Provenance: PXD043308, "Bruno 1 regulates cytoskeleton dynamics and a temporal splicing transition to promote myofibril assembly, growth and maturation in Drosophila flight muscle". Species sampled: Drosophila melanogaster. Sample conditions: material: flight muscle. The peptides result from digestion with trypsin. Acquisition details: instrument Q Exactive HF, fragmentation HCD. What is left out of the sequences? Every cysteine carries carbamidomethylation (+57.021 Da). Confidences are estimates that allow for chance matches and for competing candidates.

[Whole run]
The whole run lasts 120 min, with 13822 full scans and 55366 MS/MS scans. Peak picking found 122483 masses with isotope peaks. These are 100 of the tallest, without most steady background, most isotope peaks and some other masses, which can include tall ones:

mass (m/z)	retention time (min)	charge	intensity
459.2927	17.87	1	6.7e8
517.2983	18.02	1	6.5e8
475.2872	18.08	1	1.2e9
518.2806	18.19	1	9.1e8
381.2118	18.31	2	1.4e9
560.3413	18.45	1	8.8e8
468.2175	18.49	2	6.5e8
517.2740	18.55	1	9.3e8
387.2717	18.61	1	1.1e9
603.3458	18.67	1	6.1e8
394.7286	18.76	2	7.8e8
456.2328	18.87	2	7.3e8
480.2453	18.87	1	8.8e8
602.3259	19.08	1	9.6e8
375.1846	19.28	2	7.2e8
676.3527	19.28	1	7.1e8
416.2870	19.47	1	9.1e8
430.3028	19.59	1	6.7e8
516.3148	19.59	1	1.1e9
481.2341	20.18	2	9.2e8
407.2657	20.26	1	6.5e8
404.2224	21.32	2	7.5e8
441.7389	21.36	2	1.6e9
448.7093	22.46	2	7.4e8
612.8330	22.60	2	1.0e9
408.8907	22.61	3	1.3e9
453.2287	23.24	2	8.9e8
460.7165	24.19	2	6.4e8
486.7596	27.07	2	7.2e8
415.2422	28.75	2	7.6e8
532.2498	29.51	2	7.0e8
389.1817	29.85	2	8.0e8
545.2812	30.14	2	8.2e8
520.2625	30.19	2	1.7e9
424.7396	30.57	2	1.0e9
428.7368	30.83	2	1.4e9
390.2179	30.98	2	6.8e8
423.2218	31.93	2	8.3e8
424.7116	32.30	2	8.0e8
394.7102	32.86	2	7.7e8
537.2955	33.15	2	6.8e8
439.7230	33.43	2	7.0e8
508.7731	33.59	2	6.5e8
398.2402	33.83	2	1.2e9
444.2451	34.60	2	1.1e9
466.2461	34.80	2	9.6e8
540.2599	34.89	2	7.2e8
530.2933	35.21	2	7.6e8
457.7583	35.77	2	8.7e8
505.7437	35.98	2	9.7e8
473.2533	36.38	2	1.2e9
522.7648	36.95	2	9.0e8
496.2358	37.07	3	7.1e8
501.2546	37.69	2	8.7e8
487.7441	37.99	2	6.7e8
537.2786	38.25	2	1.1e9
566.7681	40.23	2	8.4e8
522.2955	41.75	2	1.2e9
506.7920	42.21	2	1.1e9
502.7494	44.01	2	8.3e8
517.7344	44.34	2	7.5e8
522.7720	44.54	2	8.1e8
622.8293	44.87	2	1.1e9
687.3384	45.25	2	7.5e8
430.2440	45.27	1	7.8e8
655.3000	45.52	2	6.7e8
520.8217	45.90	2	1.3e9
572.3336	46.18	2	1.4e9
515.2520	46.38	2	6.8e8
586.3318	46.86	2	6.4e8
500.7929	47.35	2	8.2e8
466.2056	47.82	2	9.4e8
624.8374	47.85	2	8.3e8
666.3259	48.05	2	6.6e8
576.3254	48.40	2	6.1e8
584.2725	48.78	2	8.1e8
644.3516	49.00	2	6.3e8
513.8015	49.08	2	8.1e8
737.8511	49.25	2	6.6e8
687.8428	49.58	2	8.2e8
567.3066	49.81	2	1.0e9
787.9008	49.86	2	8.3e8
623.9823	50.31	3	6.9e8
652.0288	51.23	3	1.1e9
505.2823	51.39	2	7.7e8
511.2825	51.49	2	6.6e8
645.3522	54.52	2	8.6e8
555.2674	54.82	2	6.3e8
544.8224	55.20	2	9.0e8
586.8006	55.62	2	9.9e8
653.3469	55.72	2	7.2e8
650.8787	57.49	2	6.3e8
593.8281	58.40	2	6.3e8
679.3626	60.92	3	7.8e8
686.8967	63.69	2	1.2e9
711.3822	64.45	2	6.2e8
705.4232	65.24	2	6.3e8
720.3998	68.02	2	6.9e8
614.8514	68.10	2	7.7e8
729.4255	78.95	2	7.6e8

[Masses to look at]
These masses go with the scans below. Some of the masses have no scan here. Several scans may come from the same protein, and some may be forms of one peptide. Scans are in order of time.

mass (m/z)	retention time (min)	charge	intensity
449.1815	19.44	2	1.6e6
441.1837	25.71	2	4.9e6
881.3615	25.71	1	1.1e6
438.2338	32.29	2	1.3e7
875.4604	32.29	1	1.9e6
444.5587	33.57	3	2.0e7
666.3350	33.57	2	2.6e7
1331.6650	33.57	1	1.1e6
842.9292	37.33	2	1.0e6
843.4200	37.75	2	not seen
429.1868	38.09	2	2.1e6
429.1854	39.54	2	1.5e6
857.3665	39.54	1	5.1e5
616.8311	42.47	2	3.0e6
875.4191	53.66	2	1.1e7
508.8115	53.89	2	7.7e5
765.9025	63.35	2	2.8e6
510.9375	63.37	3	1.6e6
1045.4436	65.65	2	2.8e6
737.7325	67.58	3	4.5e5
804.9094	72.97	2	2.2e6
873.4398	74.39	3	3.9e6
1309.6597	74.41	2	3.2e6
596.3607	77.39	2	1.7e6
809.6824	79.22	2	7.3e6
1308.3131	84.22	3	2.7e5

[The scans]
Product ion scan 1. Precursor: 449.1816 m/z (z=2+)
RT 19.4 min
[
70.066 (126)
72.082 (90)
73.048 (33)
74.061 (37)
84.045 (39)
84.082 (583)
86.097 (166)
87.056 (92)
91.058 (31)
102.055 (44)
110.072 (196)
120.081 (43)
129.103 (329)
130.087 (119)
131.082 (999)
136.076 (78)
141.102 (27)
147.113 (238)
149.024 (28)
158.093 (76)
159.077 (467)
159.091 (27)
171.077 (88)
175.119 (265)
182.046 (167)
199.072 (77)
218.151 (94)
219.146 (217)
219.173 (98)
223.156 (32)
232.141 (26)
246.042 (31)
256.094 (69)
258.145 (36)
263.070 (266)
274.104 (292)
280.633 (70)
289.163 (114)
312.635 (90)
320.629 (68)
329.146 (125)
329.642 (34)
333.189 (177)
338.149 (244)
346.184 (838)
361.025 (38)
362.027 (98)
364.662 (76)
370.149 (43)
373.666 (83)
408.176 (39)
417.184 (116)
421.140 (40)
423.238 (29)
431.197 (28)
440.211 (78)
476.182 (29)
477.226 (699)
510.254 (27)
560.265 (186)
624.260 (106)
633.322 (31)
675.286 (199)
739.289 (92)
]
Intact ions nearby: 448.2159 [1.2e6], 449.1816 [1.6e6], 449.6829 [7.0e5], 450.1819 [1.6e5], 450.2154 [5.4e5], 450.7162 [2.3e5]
Ion assignments:
131.082  a2
158.093  y1-NH3
159.077  b2
175.119  y1
232.141  y2
256.094  b3-H2O
263.070  int. DM[Oxidation]
274.104  b3
280.633  y6-CH4SO 2+
289.163  y3
312.635  y6 2+
338.149  y7-CH4SO 2+
346.184  y4
370.149  y7 2+
417.184  precursor-CH4SO 2+
421.140  b4
477.226  y5
560.265  y6-CH4SO
624.260  y6
675.286  y7-CH4SO
739.289  y7
Peptide call: SADM[Oxidation]MGGGR (prob. 99%)

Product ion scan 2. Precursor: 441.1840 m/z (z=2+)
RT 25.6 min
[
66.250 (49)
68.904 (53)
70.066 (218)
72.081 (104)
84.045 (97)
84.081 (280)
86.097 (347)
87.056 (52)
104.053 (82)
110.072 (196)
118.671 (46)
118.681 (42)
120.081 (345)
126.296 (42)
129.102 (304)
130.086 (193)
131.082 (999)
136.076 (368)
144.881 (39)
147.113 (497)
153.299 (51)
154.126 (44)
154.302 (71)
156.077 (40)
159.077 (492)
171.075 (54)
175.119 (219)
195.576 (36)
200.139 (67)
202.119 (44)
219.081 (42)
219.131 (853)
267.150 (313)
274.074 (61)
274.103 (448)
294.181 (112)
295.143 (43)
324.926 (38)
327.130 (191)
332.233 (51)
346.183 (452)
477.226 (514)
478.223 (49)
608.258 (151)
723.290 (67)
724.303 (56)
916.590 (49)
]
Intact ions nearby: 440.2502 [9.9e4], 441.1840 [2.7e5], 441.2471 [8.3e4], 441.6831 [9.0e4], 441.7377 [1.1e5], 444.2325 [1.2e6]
Compared with scan 1, this peptide measures about 16.00 Da lighter. Recurring here: that scan's b2, b3, y1, y4 and y5. Moved by the same mass: that scan's y6 to 608.258, y7 to 723.290.
Ion assignments:
104.053  Imm-M
131.082  a2
159.077  b2
175.119  y1
274.103  b3
346.183  y4
477.226  y5
608.258  y6
723.290  y7
Peptide call: SADMMGGGR (prob. 99%)

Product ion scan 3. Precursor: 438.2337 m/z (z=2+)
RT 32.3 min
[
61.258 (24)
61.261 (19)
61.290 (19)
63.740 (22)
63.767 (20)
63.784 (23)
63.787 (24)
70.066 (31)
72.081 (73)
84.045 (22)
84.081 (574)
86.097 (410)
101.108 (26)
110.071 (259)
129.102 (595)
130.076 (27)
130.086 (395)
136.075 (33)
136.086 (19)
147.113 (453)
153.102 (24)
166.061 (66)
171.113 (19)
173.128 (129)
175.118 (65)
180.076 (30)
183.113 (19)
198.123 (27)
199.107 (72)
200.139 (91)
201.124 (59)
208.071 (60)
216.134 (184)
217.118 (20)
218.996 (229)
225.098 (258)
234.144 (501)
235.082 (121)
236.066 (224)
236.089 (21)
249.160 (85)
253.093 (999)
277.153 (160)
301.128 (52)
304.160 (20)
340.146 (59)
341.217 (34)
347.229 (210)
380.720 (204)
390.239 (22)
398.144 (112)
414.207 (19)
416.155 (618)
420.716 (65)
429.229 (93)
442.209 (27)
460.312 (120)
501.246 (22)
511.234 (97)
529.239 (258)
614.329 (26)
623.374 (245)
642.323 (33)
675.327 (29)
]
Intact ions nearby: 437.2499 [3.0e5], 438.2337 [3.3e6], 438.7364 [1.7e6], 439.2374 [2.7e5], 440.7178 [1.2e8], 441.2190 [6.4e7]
Ion assignments:
84.081  Imm-K-NH3
86.097  Imm-L/I
101.108  Imm-K
110.071  Imm-H
129.102  y1-H2O
130.086  y1-NH3
136.075  Imm-Y
147.113  y1
173.128  int. LS-CO
183.113  int. LS-H2O
201.124  int. LS
216.134  y2-H2O
217.118  y2-NH3
225.098  a2
234.144  y2
235.082  b2-H2O
249.160  int. YL-CO
253.093  b2
277.153  int. YL
301.128  int. HY
347.229  y3
380.720  y6 2+
390.239  int. YLL
398.144  b3-H2O
416.155  b3
429.229  precursor-H2O 2+
460.312  y4
501.246  a4
511.234  b4-H2O
529.239  b4
614.329  a5
623.374  y5
642.323  b5
Peptide call: DHYLLSK (prob. 99%)

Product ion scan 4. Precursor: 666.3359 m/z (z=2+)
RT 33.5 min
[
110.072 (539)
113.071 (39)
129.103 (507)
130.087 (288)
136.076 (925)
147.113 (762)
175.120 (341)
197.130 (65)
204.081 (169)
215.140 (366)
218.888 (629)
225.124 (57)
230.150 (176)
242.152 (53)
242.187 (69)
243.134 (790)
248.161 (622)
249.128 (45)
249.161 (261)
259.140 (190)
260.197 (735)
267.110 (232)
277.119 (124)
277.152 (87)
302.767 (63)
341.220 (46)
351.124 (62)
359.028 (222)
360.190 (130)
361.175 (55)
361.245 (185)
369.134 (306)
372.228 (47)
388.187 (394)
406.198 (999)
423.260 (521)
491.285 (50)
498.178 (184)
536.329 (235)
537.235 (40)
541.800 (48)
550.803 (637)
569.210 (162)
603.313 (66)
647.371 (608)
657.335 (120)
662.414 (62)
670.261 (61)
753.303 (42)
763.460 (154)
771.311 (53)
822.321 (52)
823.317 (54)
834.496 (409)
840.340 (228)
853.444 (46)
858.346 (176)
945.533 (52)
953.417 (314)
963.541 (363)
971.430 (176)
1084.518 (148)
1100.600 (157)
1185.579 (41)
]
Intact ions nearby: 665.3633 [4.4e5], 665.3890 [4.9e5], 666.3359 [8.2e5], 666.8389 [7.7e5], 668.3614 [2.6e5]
Ion assignments:
110.072  Imm-H
129.103  y1-H2O
130.087  y1-NH3
147.113  y1
197.130  int. LT-H2O
204.081  a2
215.140  int. LT
230.150  y2-H2O
248.161  y2
267.110  int. HE
351.124  b3-H2O
361.175  int. ATTS
361.245  y3
369.134  b3
498.178  b4
541.800  y10-H2O 2+
550.803  y10 2+
569.210  b5
657.335  precursor-H2O 2+
662.414  y6
670.261  b6
753.303  b7-H2O
763.460  y7
771.311  b7
834.496  y8
840.340  b8-H2O
858.346  b8
945.533  y9-H2O
953.417  b9-H2O
963.541  y9
971.430  b9
1084.518  b10
1100.600  y10
Peptide call: CAHEATTSLLTK (prob. 99%)

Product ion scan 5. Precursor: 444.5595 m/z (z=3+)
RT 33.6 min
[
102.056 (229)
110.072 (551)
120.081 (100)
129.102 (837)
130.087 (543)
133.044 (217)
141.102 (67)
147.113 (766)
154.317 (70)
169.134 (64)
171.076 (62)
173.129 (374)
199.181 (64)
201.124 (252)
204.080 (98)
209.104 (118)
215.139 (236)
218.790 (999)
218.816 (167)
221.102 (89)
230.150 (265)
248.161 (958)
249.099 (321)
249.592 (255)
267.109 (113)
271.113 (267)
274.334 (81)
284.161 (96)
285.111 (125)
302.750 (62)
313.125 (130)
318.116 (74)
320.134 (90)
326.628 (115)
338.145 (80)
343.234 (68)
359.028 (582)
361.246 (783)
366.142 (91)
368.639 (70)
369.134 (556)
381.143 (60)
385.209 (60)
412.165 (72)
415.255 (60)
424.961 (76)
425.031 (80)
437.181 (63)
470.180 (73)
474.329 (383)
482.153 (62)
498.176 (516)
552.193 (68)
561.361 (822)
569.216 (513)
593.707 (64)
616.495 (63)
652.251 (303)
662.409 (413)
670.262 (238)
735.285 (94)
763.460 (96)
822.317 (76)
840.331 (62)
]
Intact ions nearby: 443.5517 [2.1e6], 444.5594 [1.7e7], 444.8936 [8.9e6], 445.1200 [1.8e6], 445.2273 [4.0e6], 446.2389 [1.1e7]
The same neutral mass as scan 4, at another charge and at about the same time. Recurring here: that scan's b4, b5, b6, y1, y2, y3, y6 and y7.
Ion assignments:
102.056  Imm-E
110.072  Imm-H
129.102  y1-H2O
130.087  y1-NH3
133.044  a1
147.113  y1
173.129  int. SL-CO
201.124  int. SL
204.080  a2
209.104  int. AH
215.139  int. LT
230.150  y2-H2O
248.161  y2
249.099  int. HE-H2O
249.592  b4 2+
267.109  int. HE
285.111  b5 2+
320.134  int. AHE-H2O
326.628  b6-H2O 2+
338.145  int. AHE
343.234  y3-H2O
361.246  y3
369.134  b3
415.255  int. TSLL
470.180  a4
474.329  y4
498.176  b4
561.361  y5
569.216  b5
652.251  b6-H2O
662.409  y6
670.262  b6
763.460  y7
840.331  b8-H2O
Peptide call: CAHEATTSLLTK (prob. 99%)

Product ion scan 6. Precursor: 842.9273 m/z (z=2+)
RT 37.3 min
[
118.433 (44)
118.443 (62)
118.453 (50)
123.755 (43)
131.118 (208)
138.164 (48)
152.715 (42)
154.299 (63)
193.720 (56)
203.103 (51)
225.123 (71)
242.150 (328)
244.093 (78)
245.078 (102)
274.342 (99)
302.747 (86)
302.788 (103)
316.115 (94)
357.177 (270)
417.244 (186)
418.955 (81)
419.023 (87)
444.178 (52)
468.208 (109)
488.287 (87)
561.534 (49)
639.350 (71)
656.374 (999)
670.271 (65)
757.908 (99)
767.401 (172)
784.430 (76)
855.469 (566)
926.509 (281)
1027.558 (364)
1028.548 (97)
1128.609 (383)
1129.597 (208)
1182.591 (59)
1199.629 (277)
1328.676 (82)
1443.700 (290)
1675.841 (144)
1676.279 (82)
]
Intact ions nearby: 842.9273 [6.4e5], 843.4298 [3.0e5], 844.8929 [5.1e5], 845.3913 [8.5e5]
Ion assignments:
203.103  int. TT
225.123  b2-NH3
242.150  b2
244.093  int. QD
245.078  int. DE
316.115  int. DEA
357.177  b3
417.244  y4
468.208  b4-H2O
488.287  y5
639.350  y7-NH3
656.374  y7
767.401  y8-NH3
784.430  y8
855.469  y9
926.509  y10
1027.558  y11
1128.609  y12
1182.591  y13-NH3
1199.629  y13
1328.676  y14
1443.700  y15
Peptide call: LQDEATTAAQPAANGVK (prob. 99%)

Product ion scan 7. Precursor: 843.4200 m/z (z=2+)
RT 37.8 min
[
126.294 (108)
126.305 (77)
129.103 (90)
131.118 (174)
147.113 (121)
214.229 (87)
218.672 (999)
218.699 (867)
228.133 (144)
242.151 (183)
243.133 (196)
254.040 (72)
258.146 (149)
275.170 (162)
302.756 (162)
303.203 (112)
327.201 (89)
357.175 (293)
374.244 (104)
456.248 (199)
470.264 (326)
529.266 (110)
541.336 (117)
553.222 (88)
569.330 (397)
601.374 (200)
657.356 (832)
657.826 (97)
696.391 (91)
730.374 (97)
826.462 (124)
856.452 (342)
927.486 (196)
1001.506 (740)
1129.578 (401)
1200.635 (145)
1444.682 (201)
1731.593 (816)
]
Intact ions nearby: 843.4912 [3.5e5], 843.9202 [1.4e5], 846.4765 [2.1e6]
Against scan 6, the neutral mass is about 0.99 Da heavier. Recurring here: that scan's b2 and b3. Moved by the same mass: that scan's y7 to 657.356, y9 to 856.452, y10 to 927.486, y12 to 1129.578, y13 to 1200.635.
Ion assignments:
129.103  y1-H2O
147.113  y1
242.151  b2
303.203  y3
357.175  b3
657.356  y7
856.452  y9
927.486  y10
1129.578  y12
1200.635  y13
1444.682  y15
Peptide call: LQDEATTAAQPAAN[Deamidated]GVK (prob. 90%)

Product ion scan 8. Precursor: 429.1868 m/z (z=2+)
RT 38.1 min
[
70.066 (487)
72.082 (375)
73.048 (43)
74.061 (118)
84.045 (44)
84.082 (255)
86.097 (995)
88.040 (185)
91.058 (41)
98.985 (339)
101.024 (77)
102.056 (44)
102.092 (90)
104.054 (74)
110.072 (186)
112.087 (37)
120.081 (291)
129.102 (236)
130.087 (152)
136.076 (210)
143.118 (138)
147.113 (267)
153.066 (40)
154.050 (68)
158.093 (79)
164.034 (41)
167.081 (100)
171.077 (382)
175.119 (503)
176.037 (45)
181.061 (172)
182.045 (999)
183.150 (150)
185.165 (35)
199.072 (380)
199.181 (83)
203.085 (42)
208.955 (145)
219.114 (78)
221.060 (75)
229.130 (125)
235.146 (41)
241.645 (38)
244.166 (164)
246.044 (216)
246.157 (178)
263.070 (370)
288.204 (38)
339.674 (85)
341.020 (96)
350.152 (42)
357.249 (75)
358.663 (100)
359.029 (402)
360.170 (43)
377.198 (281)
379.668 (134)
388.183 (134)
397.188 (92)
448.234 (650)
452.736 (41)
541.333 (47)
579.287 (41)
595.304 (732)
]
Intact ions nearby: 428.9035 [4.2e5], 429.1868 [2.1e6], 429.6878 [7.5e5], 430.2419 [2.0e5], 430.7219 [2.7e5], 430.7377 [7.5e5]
Ion assignments:
88.040  a1
104.054  Imm-M
112.087  Imm-R-NH3
120.081  Imm-F
158.093  y1-NH3
175.119  y1
199.072  b2-CH4SO
229.130  y2-NH3
246.157  y2
263.070  b2
350.152  int. FAM
360.170  y3-NH3
377.198  y3
397.188  precursor-CH4SO 2+
448.234  y4
595.304  y5
Peptide call: DM[Oxidation]FAMAR (prob. 99%)

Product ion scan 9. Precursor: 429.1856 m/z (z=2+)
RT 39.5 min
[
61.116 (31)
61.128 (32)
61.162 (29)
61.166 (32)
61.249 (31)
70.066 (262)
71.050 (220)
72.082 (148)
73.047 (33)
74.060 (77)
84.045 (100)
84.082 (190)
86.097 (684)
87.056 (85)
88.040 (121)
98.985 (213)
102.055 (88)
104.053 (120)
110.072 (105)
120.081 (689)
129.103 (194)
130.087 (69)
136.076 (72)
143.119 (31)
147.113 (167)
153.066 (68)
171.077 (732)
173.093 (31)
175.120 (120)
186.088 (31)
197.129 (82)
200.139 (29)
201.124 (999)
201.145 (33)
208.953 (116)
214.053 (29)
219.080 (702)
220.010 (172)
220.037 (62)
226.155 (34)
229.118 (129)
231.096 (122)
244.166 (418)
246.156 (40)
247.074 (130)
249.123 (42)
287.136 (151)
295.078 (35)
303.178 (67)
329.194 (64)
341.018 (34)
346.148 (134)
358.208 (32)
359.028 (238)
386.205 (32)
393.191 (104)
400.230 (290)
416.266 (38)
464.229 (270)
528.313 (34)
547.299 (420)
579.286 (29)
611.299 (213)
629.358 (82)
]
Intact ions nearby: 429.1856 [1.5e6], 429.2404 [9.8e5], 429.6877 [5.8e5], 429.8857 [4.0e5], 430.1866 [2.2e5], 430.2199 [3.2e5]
Ion assignments:
88.040  a1
104.053  Imm-M
120.081  Imm-F
175.120  y1
219.080  a2
246.156  y2
247.074  b2
329.194  y3-CH4SO
393.191  y3
400.230  y4-CH4SO
464.229  y4
547.299  y5-CH4SO
611.299  y5
Peptide call: DMFAM[Oxidation]AR (prob. 99%)

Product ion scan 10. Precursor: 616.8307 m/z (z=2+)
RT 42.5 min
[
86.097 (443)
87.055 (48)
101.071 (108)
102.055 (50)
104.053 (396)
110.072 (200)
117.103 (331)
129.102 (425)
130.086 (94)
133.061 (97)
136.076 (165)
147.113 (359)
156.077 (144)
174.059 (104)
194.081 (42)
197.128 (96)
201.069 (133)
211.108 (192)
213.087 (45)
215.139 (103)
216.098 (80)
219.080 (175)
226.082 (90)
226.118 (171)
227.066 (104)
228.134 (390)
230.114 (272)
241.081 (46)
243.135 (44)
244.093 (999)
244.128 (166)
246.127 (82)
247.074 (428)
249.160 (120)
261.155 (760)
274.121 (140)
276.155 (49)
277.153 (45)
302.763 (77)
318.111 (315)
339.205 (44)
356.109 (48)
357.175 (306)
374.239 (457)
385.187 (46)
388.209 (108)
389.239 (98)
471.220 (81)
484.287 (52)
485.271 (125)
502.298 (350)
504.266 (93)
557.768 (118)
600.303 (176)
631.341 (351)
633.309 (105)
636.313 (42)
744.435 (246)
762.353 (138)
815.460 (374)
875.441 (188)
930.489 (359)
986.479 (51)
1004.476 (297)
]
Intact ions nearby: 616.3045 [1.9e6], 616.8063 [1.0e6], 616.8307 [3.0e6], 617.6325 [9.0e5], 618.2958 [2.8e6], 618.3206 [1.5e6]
Ion assignments: no ion series assigned
Peptide call: unassigned

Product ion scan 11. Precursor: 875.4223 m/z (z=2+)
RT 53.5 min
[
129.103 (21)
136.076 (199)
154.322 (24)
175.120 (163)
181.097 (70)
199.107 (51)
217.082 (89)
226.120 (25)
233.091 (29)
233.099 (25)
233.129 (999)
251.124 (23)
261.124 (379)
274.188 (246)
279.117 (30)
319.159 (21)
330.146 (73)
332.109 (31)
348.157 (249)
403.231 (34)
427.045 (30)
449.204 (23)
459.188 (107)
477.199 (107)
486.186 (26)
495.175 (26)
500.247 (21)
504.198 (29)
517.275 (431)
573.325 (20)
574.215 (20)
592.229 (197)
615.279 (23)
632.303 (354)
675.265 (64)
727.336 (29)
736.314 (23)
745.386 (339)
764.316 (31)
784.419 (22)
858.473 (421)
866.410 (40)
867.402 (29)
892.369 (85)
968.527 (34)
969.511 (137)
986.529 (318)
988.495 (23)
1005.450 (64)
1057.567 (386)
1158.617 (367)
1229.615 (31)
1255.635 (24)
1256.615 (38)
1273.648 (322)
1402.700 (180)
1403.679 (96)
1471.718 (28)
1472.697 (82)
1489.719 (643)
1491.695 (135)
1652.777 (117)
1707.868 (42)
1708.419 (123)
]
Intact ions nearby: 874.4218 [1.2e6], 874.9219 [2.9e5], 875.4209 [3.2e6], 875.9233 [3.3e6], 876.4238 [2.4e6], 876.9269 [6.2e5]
Ion assignments:
136.076  Imm-Y
175.120  y1
217.082  int. SE
233.129  a2
261.124  b2
274.188  y2
330.146  b3-H2O
332.109  int. SED
348.157  b3
403.231  y3
449.204  a4
459.188  b4-H2O
477.199  b4
495.175  int. YSED
500.247  y4-NH3
517.275  y4
574.215  b5-H2O
592.229  b5
615.279  y5-NH3
632.303  y5
675.265  b6-H2O
736.314  a7
745.386  y6
764.316  b7
858.473  y7
866.410  precursor-H2O 2+
892.369  b8
968.527  y8-H2O
969.511  y8-NH3
986.529  y8
1005.450  b9
1057.567  y9
1158.617  y10
1255.635  y11-H2O
1256.615  y11-NH3
1273.648  y11
1402.700  y12
1471.718  y13-H2O
1472.697  y13-NH3
1489.719  y13
1652.777  y14
Peptide call: PYSEDTAQLIDNEVR (prob. 99%)

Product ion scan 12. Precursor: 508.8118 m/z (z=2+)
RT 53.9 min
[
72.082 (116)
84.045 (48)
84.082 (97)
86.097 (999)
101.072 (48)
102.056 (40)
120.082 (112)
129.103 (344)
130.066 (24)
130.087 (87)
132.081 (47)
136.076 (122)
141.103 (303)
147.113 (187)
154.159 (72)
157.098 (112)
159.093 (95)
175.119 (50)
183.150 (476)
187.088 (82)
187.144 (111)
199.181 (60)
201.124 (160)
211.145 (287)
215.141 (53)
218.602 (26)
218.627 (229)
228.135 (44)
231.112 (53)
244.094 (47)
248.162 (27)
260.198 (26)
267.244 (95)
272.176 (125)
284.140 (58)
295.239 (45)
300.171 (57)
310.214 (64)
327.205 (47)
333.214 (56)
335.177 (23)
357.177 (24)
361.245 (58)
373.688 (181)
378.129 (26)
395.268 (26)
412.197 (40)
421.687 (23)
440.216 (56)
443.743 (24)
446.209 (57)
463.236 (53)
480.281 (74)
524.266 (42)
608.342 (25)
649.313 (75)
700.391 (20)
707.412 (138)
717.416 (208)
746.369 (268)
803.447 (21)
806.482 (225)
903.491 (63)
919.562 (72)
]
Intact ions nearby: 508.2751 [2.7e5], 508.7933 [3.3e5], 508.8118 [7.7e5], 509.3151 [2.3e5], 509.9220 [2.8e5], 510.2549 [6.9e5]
Ion assignments:
72.082  Imm-V
84.045  Imm-Q-NH3
84.082  Imm-K-NH3
86.097  Imm-L/I
101.072  Imm-Q
120.082  Imm-F
129.103  y1-H2O
130.087  y1-NH3
147.113  y1
183.150  a2
211.145  b2
228.135  int. VQ
310.214  b3
327.205  int. VVQ
333.214  y3
480.281  y4
608.342  y5
707.412  y6
806.482  y7
919.562  y8
Peptide call: PLVVQFSVK (prob. 99%)

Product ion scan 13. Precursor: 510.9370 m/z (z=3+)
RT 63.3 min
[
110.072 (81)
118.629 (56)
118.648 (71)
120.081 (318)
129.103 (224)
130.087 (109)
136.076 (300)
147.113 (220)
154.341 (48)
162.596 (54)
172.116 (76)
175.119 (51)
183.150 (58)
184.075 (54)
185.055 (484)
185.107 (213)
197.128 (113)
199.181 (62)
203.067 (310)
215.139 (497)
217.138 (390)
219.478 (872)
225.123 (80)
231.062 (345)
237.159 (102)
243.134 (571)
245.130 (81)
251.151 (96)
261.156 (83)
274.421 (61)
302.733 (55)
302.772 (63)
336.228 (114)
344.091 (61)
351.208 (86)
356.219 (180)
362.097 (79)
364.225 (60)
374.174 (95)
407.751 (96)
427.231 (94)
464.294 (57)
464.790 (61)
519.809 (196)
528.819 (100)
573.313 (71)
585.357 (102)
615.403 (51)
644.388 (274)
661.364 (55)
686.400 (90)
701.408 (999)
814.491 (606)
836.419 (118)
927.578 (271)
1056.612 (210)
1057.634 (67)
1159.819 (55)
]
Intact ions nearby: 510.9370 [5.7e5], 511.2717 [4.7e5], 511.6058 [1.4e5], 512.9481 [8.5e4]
Ion assignments:
120.081  Imm-F
129.103  y1-H2O
130.087  y1-NH3
147.113  y1
203.067  a2
215.139  int. IE-CO
217.138  int. MI-CO
225.123  int. IE-H2O
231.062  b2
243.134  int. IE
245.130  int. MI
344.091  b3-H2O
351.208  y6 2+
356.219  int. IEL
362.097  b3
374.174  int. MIE
407.751  y7 2+
464.294  y8 2+
519.809  y9-H2O 2+
528.819  y9 2+
585.357  y10 2+
644.388  y5
701.408  y6
814.491  y7
927.578  y8
1056.612  y9
Peptide call: DDMIELLGPRPFK (prob. 99%)

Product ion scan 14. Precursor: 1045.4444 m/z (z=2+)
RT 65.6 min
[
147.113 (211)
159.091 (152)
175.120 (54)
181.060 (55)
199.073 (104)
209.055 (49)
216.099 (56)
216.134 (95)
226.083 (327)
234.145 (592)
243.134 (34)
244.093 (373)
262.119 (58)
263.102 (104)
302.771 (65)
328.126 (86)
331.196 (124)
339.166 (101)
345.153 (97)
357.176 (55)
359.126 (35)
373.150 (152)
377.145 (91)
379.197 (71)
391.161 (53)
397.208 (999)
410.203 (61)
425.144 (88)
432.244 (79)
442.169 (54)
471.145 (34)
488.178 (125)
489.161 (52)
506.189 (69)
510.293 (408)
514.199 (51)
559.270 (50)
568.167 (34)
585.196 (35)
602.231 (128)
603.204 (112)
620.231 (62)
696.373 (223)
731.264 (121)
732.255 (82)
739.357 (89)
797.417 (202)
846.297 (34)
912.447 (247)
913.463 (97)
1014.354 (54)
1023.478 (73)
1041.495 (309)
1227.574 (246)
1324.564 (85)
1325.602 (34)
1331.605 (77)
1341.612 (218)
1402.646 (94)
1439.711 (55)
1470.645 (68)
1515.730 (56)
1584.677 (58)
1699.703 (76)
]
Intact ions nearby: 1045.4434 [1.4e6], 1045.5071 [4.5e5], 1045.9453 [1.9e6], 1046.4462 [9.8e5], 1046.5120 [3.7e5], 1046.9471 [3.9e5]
Ion assignments:
147.113  y1
159.091  Imm-W
216.099  a2
216.134  y2-H2O
226.083  b2-H2O
234.145  y2
244.093  b2
262.119  int. NF
263.102  int. FD
373.150  b3-H2O
377.145  int. NFD
379.197  y3-H2O
391.161  b3
397.208  y3
488.178  b4-H2O
489.161  b4-NH3
506.189  b4
510.293  y4
603.204  b5-NH3
620.231  b5
696.373  y5
731.264  b6-H2O
797.417  y6
846.297  b7-NH3
912.447  y7
1023.478  y8-H2O
1041.495  y8
1227.574  y9
1341.612  y10
1470.645  y11
Peptide call: ENFDNENWEDTWIYSK (prob. 99%)
Probably mixed in: ELNAFLADNSYISGYTPSK [z=2] - b2 243.134, y3 331.196, b3 357.176, y4 432.244, y7 739.357, y12 1331.605, y13 1402.646, y14 1515.730

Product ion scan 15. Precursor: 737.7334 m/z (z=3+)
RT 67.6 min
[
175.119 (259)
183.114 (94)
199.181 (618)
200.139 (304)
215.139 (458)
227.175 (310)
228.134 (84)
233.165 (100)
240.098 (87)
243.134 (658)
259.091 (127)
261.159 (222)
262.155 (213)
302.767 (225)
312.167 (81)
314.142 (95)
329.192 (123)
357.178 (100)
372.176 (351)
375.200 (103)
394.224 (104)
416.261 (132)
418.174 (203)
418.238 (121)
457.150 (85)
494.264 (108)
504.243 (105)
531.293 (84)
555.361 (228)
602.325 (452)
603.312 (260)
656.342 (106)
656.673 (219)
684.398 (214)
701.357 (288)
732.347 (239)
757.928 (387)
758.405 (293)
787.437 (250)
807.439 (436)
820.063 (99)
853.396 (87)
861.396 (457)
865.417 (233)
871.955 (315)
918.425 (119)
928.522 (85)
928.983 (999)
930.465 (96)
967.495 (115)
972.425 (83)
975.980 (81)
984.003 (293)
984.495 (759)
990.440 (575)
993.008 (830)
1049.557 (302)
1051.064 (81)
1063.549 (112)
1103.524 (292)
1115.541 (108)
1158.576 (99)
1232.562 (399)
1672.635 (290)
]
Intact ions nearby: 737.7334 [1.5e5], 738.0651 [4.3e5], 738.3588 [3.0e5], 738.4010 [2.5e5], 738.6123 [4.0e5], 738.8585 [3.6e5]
Ion assignments:
175.119  y1
199.181  a2
227.175  b2
312.167  y3-NH3
329.192  y3
555.361  y5
684.398  y6
701.357  y12 2+
807.439  y14 2+
871.955  y15 2+
928.522  y8
928.983  y16 2+
984.003  y17-H2O 2+
984.495  y17-NH3 2+
993.008  y17 2+
1049.557  y18 2+
1158.576  y10
Peptide call: LLQNEVLSRDDMIELLGPR (prob. 99%)

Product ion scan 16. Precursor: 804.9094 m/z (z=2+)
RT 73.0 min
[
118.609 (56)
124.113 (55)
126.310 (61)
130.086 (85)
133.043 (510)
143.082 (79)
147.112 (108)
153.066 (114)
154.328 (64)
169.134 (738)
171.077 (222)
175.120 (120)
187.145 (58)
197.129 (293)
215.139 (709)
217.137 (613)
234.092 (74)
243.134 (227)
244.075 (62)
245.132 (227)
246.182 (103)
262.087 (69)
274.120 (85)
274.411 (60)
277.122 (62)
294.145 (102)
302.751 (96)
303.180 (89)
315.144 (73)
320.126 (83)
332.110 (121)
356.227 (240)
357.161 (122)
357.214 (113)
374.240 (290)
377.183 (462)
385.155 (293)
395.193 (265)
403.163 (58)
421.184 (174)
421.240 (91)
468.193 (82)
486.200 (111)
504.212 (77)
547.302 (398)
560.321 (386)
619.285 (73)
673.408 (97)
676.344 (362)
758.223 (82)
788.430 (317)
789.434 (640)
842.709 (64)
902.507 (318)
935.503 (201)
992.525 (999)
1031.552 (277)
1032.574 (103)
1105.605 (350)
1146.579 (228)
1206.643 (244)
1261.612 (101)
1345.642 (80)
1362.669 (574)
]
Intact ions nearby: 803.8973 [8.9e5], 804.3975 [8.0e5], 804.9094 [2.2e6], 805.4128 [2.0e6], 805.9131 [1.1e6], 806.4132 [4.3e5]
Ion assignments:
130.086  y1-NH3
133.043  Imm-C(cam)
147.112  y1
215.139  a2
243.134  b2
246.182  y2
320.126  int. GFD
356.227  y3-H2O
357.214  y3-NH3
374.240  y3
385.155  b3-H2O
403.163  b3
486.200  b4-H2O
504.212  b4
560.321  y4
673.408  y5
788.430  y6
935.503  y7
992.525  y8
1105.605  y9
1206.643  y10
1345.642  b11-H2O
Peptide call: EICTLGFDLWQVK (prob. 99%)

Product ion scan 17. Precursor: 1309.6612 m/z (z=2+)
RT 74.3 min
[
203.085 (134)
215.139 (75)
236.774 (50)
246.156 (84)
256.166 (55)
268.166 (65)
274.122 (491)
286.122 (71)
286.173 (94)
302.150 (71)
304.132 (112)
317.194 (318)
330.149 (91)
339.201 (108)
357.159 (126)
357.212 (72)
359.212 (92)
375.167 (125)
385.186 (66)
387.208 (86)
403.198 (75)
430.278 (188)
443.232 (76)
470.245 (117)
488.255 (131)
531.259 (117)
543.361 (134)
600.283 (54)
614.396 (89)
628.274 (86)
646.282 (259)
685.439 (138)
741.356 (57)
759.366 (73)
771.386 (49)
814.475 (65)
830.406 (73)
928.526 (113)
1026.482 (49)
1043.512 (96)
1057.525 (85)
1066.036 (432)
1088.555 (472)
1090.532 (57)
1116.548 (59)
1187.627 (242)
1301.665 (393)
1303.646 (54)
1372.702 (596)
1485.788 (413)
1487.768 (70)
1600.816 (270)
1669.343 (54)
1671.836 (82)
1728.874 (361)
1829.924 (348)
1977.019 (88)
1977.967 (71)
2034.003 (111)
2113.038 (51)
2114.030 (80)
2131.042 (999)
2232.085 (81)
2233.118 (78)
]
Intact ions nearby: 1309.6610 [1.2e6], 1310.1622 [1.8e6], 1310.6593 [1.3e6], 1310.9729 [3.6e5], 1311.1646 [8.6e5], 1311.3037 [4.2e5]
Ion assignments:
203.085  b2
215.139  int. LT
246.156  y2
256.166  int. AAL
274.122  b3
302.150  int. PGF
317.194  y3
357.212  int. AALT
359.212  a4
387.208  b4
403.198  int. TPGF
430.278  y4
470.245  b5-H2O
488.255  b5
531.259  int. PGFTGA
543.361  y5
614.396  y6
685.439  y7
771.386  b8-H2O
814.475  y8
928.526  y9
1057.525  y21-NH3 2+
1066.036  y21 2+
1088.555  y10
1116.548  y22 2+
1187.627  y11
1301.665  y12
1372.702  y13
1485.788  y14
1600.816  y15
1671.836  y16
1728.874  y17
1829.924  y18
1977.019  y19
2034.003  y20
2113.038  y21-H2O
2114.030  y21-NH3
2131.042  y21
2232.085  y22
Peptide call: MAALTPGFTGADIANVCNEAALIAAR (prob. 99%)

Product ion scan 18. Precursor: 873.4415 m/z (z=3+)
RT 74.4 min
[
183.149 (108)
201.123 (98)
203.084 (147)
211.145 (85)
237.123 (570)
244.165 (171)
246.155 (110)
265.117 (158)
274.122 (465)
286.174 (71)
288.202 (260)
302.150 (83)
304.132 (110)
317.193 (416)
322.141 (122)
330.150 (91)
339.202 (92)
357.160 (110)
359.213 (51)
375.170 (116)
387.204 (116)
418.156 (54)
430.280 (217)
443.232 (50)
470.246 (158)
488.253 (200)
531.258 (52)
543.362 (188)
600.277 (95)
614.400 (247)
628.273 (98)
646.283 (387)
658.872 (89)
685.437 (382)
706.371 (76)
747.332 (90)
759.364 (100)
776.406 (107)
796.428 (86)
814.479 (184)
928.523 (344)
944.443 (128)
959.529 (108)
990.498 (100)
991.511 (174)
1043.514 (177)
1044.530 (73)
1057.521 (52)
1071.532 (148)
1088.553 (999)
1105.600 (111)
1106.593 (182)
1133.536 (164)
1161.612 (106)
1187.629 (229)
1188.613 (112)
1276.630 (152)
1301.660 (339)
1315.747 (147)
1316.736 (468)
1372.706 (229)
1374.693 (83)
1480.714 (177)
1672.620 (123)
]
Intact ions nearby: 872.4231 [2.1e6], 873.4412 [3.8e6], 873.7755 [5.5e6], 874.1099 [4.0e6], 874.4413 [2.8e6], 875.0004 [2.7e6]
The same neutral mass as scan 17, at another charge and at about the same time. Shared peaks include scan 17's y6, y7, y8, y9, y10, y11, y12 and y13.
Ion assignments:
203.084  b2
246.155  y2
274.122  b3
286.174  int. ALT
302.150  int. PGF
317.193  y3
359.213  a4
387.204  b4
430.280  y4
470.246  b5-H2O
488.253  b5
531.258  int. PGFTGA
543.362  y5
614.400  y6
685.437  y7
814.479  y8
928.523  y9
1057.521  y21-NH3 2+
1071.532  y10-NH3
1088.553  y10
1133.536  b12
1187.629  y11
1301.660  y12
1372.706  y13
Peptide call: MAALTPGFTGADIANVCNEAALIAAR (prob. 99%)

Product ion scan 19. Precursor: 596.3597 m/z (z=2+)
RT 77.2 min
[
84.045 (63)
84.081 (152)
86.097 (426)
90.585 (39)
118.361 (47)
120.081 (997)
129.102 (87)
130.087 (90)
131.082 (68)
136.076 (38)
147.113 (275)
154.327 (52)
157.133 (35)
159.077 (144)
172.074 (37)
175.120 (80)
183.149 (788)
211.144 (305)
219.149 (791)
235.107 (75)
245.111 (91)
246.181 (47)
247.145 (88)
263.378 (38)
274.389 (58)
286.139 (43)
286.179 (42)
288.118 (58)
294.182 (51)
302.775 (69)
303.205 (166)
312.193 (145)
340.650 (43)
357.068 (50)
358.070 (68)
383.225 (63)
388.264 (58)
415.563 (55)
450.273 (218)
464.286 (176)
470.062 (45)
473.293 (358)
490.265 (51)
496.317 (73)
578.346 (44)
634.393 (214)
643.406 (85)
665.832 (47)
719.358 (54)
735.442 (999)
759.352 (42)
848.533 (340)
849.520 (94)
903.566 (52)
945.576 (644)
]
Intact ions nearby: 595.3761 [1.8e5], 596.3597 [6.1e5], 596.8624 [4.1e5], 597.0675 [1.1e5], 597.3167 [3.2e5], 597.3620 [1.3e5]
Ion assignments:
84.081  Imm-K-NH3
86.097  Imm-L/I
120.081  Imm-F
129.102  y1-H2O
130.087  y1-NH3
147.113  y1
183.149  int. PL-CO
211.144  int. PL
219.149  a2
246.181  y2
247.145  b2
286.179  y3-NH3
294.182  int. PLT-H2O
303.205  y3
312.193  int. PLT
450.273  y4
464.286  y9-H2O 2+
473.293  y9 2+
496.317  int. PLTAL
634.393  y6
735.442  y7
848.533  y8
945.576  y9
Peptide call: VFPLTALFGVK (prob. 99%)

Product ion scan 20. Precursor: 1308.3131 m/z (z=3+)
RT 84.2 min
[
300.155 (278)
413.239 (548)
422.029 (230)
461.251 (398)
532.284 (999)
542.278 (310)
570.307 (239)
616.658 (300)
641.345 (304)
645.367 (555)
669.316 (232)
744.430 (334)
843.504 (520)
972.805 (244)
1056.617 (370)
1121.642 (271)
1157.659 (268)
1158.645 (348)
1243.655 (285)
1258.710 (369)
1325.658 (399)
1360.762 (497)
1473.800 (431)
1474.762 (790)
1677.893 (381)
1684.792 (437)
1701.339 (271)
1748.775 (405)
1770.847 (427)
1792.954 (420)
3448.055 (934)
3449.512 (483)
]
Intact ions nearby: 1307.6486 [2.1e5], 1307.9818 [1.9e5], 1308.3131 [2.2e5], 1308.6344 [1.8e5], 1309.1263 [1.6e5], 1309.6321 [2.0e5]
Ion assignments:
461.251  y4
532.284  y5
645.367  y6
744.430  y7
843.504  y8
1056.617  y10
1157.659  y11
1258.710  y12
1473.800  y14
1474.762  y27 2+
1677.893  y16
Peptide call: TFGGHSEQENTLNQLLVEMDGFNTTTNVVVLAATNR via the M+2 peak (prob. 65%) or TFGGHSEQEN[Deamidated]TLNQLLVEMDGFNTTTNVVVLAATNR via the M+1 peak (prob. 10%) or TFGGHSEQENTLN[Deamidated]QLLVEMDGFNTTTNVVVLAATNR via the M+1 peak (prob. 10%)
Either deamidation, or the instrument picked a heavier isotope.

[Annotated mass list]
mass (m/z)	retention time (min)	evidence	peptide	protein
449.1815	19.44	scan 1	SADM[Oxidation]MGGGR	Afg3l2
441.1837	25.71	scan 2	SADMMGGGR	Afg3l2
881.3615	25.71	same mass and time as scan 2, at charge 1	SADMMGGGR	Afg3l2
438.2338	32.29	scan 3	DHYLLSK	Afg3l2
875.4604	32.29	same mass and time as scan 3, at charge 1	DHYLLSK	Afg3l2
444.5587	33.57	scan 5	CAHEATTSLLTK	Afg3l2
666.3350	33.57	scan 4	CAHEATTSLLTK	Afg3l2
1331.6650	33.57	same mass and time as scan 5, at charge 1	CAHEATTSLLTK	Afg3l2
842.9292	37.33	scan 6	LQDEATTAAQPAANGVK	Novel acetylcholine receptor chaperone (Q8T0T9)
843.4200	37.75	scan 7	LQDEATTAAQPAAN[Deamidated]GVK	Novel acetylcholine receptor chaperone (Q8T0T9)
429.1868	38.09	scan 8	DM[Oxidation]FAMAR	Afg3l2
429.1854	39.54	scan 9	DMFAM[Oxidation]AR	Afg3l2
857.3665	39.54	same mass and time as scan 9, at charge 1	DMFAM[Oxidation]AR	Afg3l2
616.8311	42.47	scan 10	unknown	-
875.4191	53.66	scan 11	PYSEDTAQLIDNEVR	Afg3l2
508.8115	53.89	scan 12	PLVVQFSVK	Calr
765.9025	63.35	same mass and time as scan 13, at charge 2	DDMIELLGPRPFK	Afg3l2
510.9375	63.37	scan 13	DDMIELLGPRPFK	Afg3l2
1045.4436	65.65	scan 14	ENFDNENWEDTWIYSK	Calr
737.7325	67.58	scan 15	LLQNEVLSRDDMIELLGPR	Afg3l2
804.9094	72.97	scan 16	EICTLGFDLWQVK	Calr
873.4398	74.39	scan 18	MAALTPGFTGADIANVCNEAALIAAR	Afg3l2
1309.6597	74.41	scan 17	MAALTPGFTGADIANVCNEAALIAAR	Afg3l2
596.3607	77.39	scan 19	VFPLTALFGVK	Novel acetylcholine receptor chaperone (Q8T0T9)
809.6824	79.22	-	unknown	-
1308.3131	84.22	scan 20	TFGGHSEQENTLNQLLVEMDGFNTTTNVVVLAATNR via the M+2 peak (uncertain)	Afg3l2

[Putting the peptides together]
- Scans 1, 2, 3, 4, 5, 8, 9, 11, 13, 15, 17, 18 and 20: 9 peptides of AFG3 like matrix AAA peptidase subunit 2, isoform A (Afg3l2, Q8T4G5). These scans cover residues 291-299, 411-417, 440-475, 527-552, 630-636, 706-720, 725-736 and 748-769 of its 826 residues.
- Scans 6, 7 and 19: 2 peptides of Novel acetylcholine receptor chaperone (BEST:CK00246, Q8T0T9). These scans cover residues 51-61 and 142-158 of its 160 residues.
- Scans 12, 14 and 16: 3 peptides of Calreticulin (Calr, P29413). These scans cover residues 25-40, 90-98 and 310-322 of its 406 residues.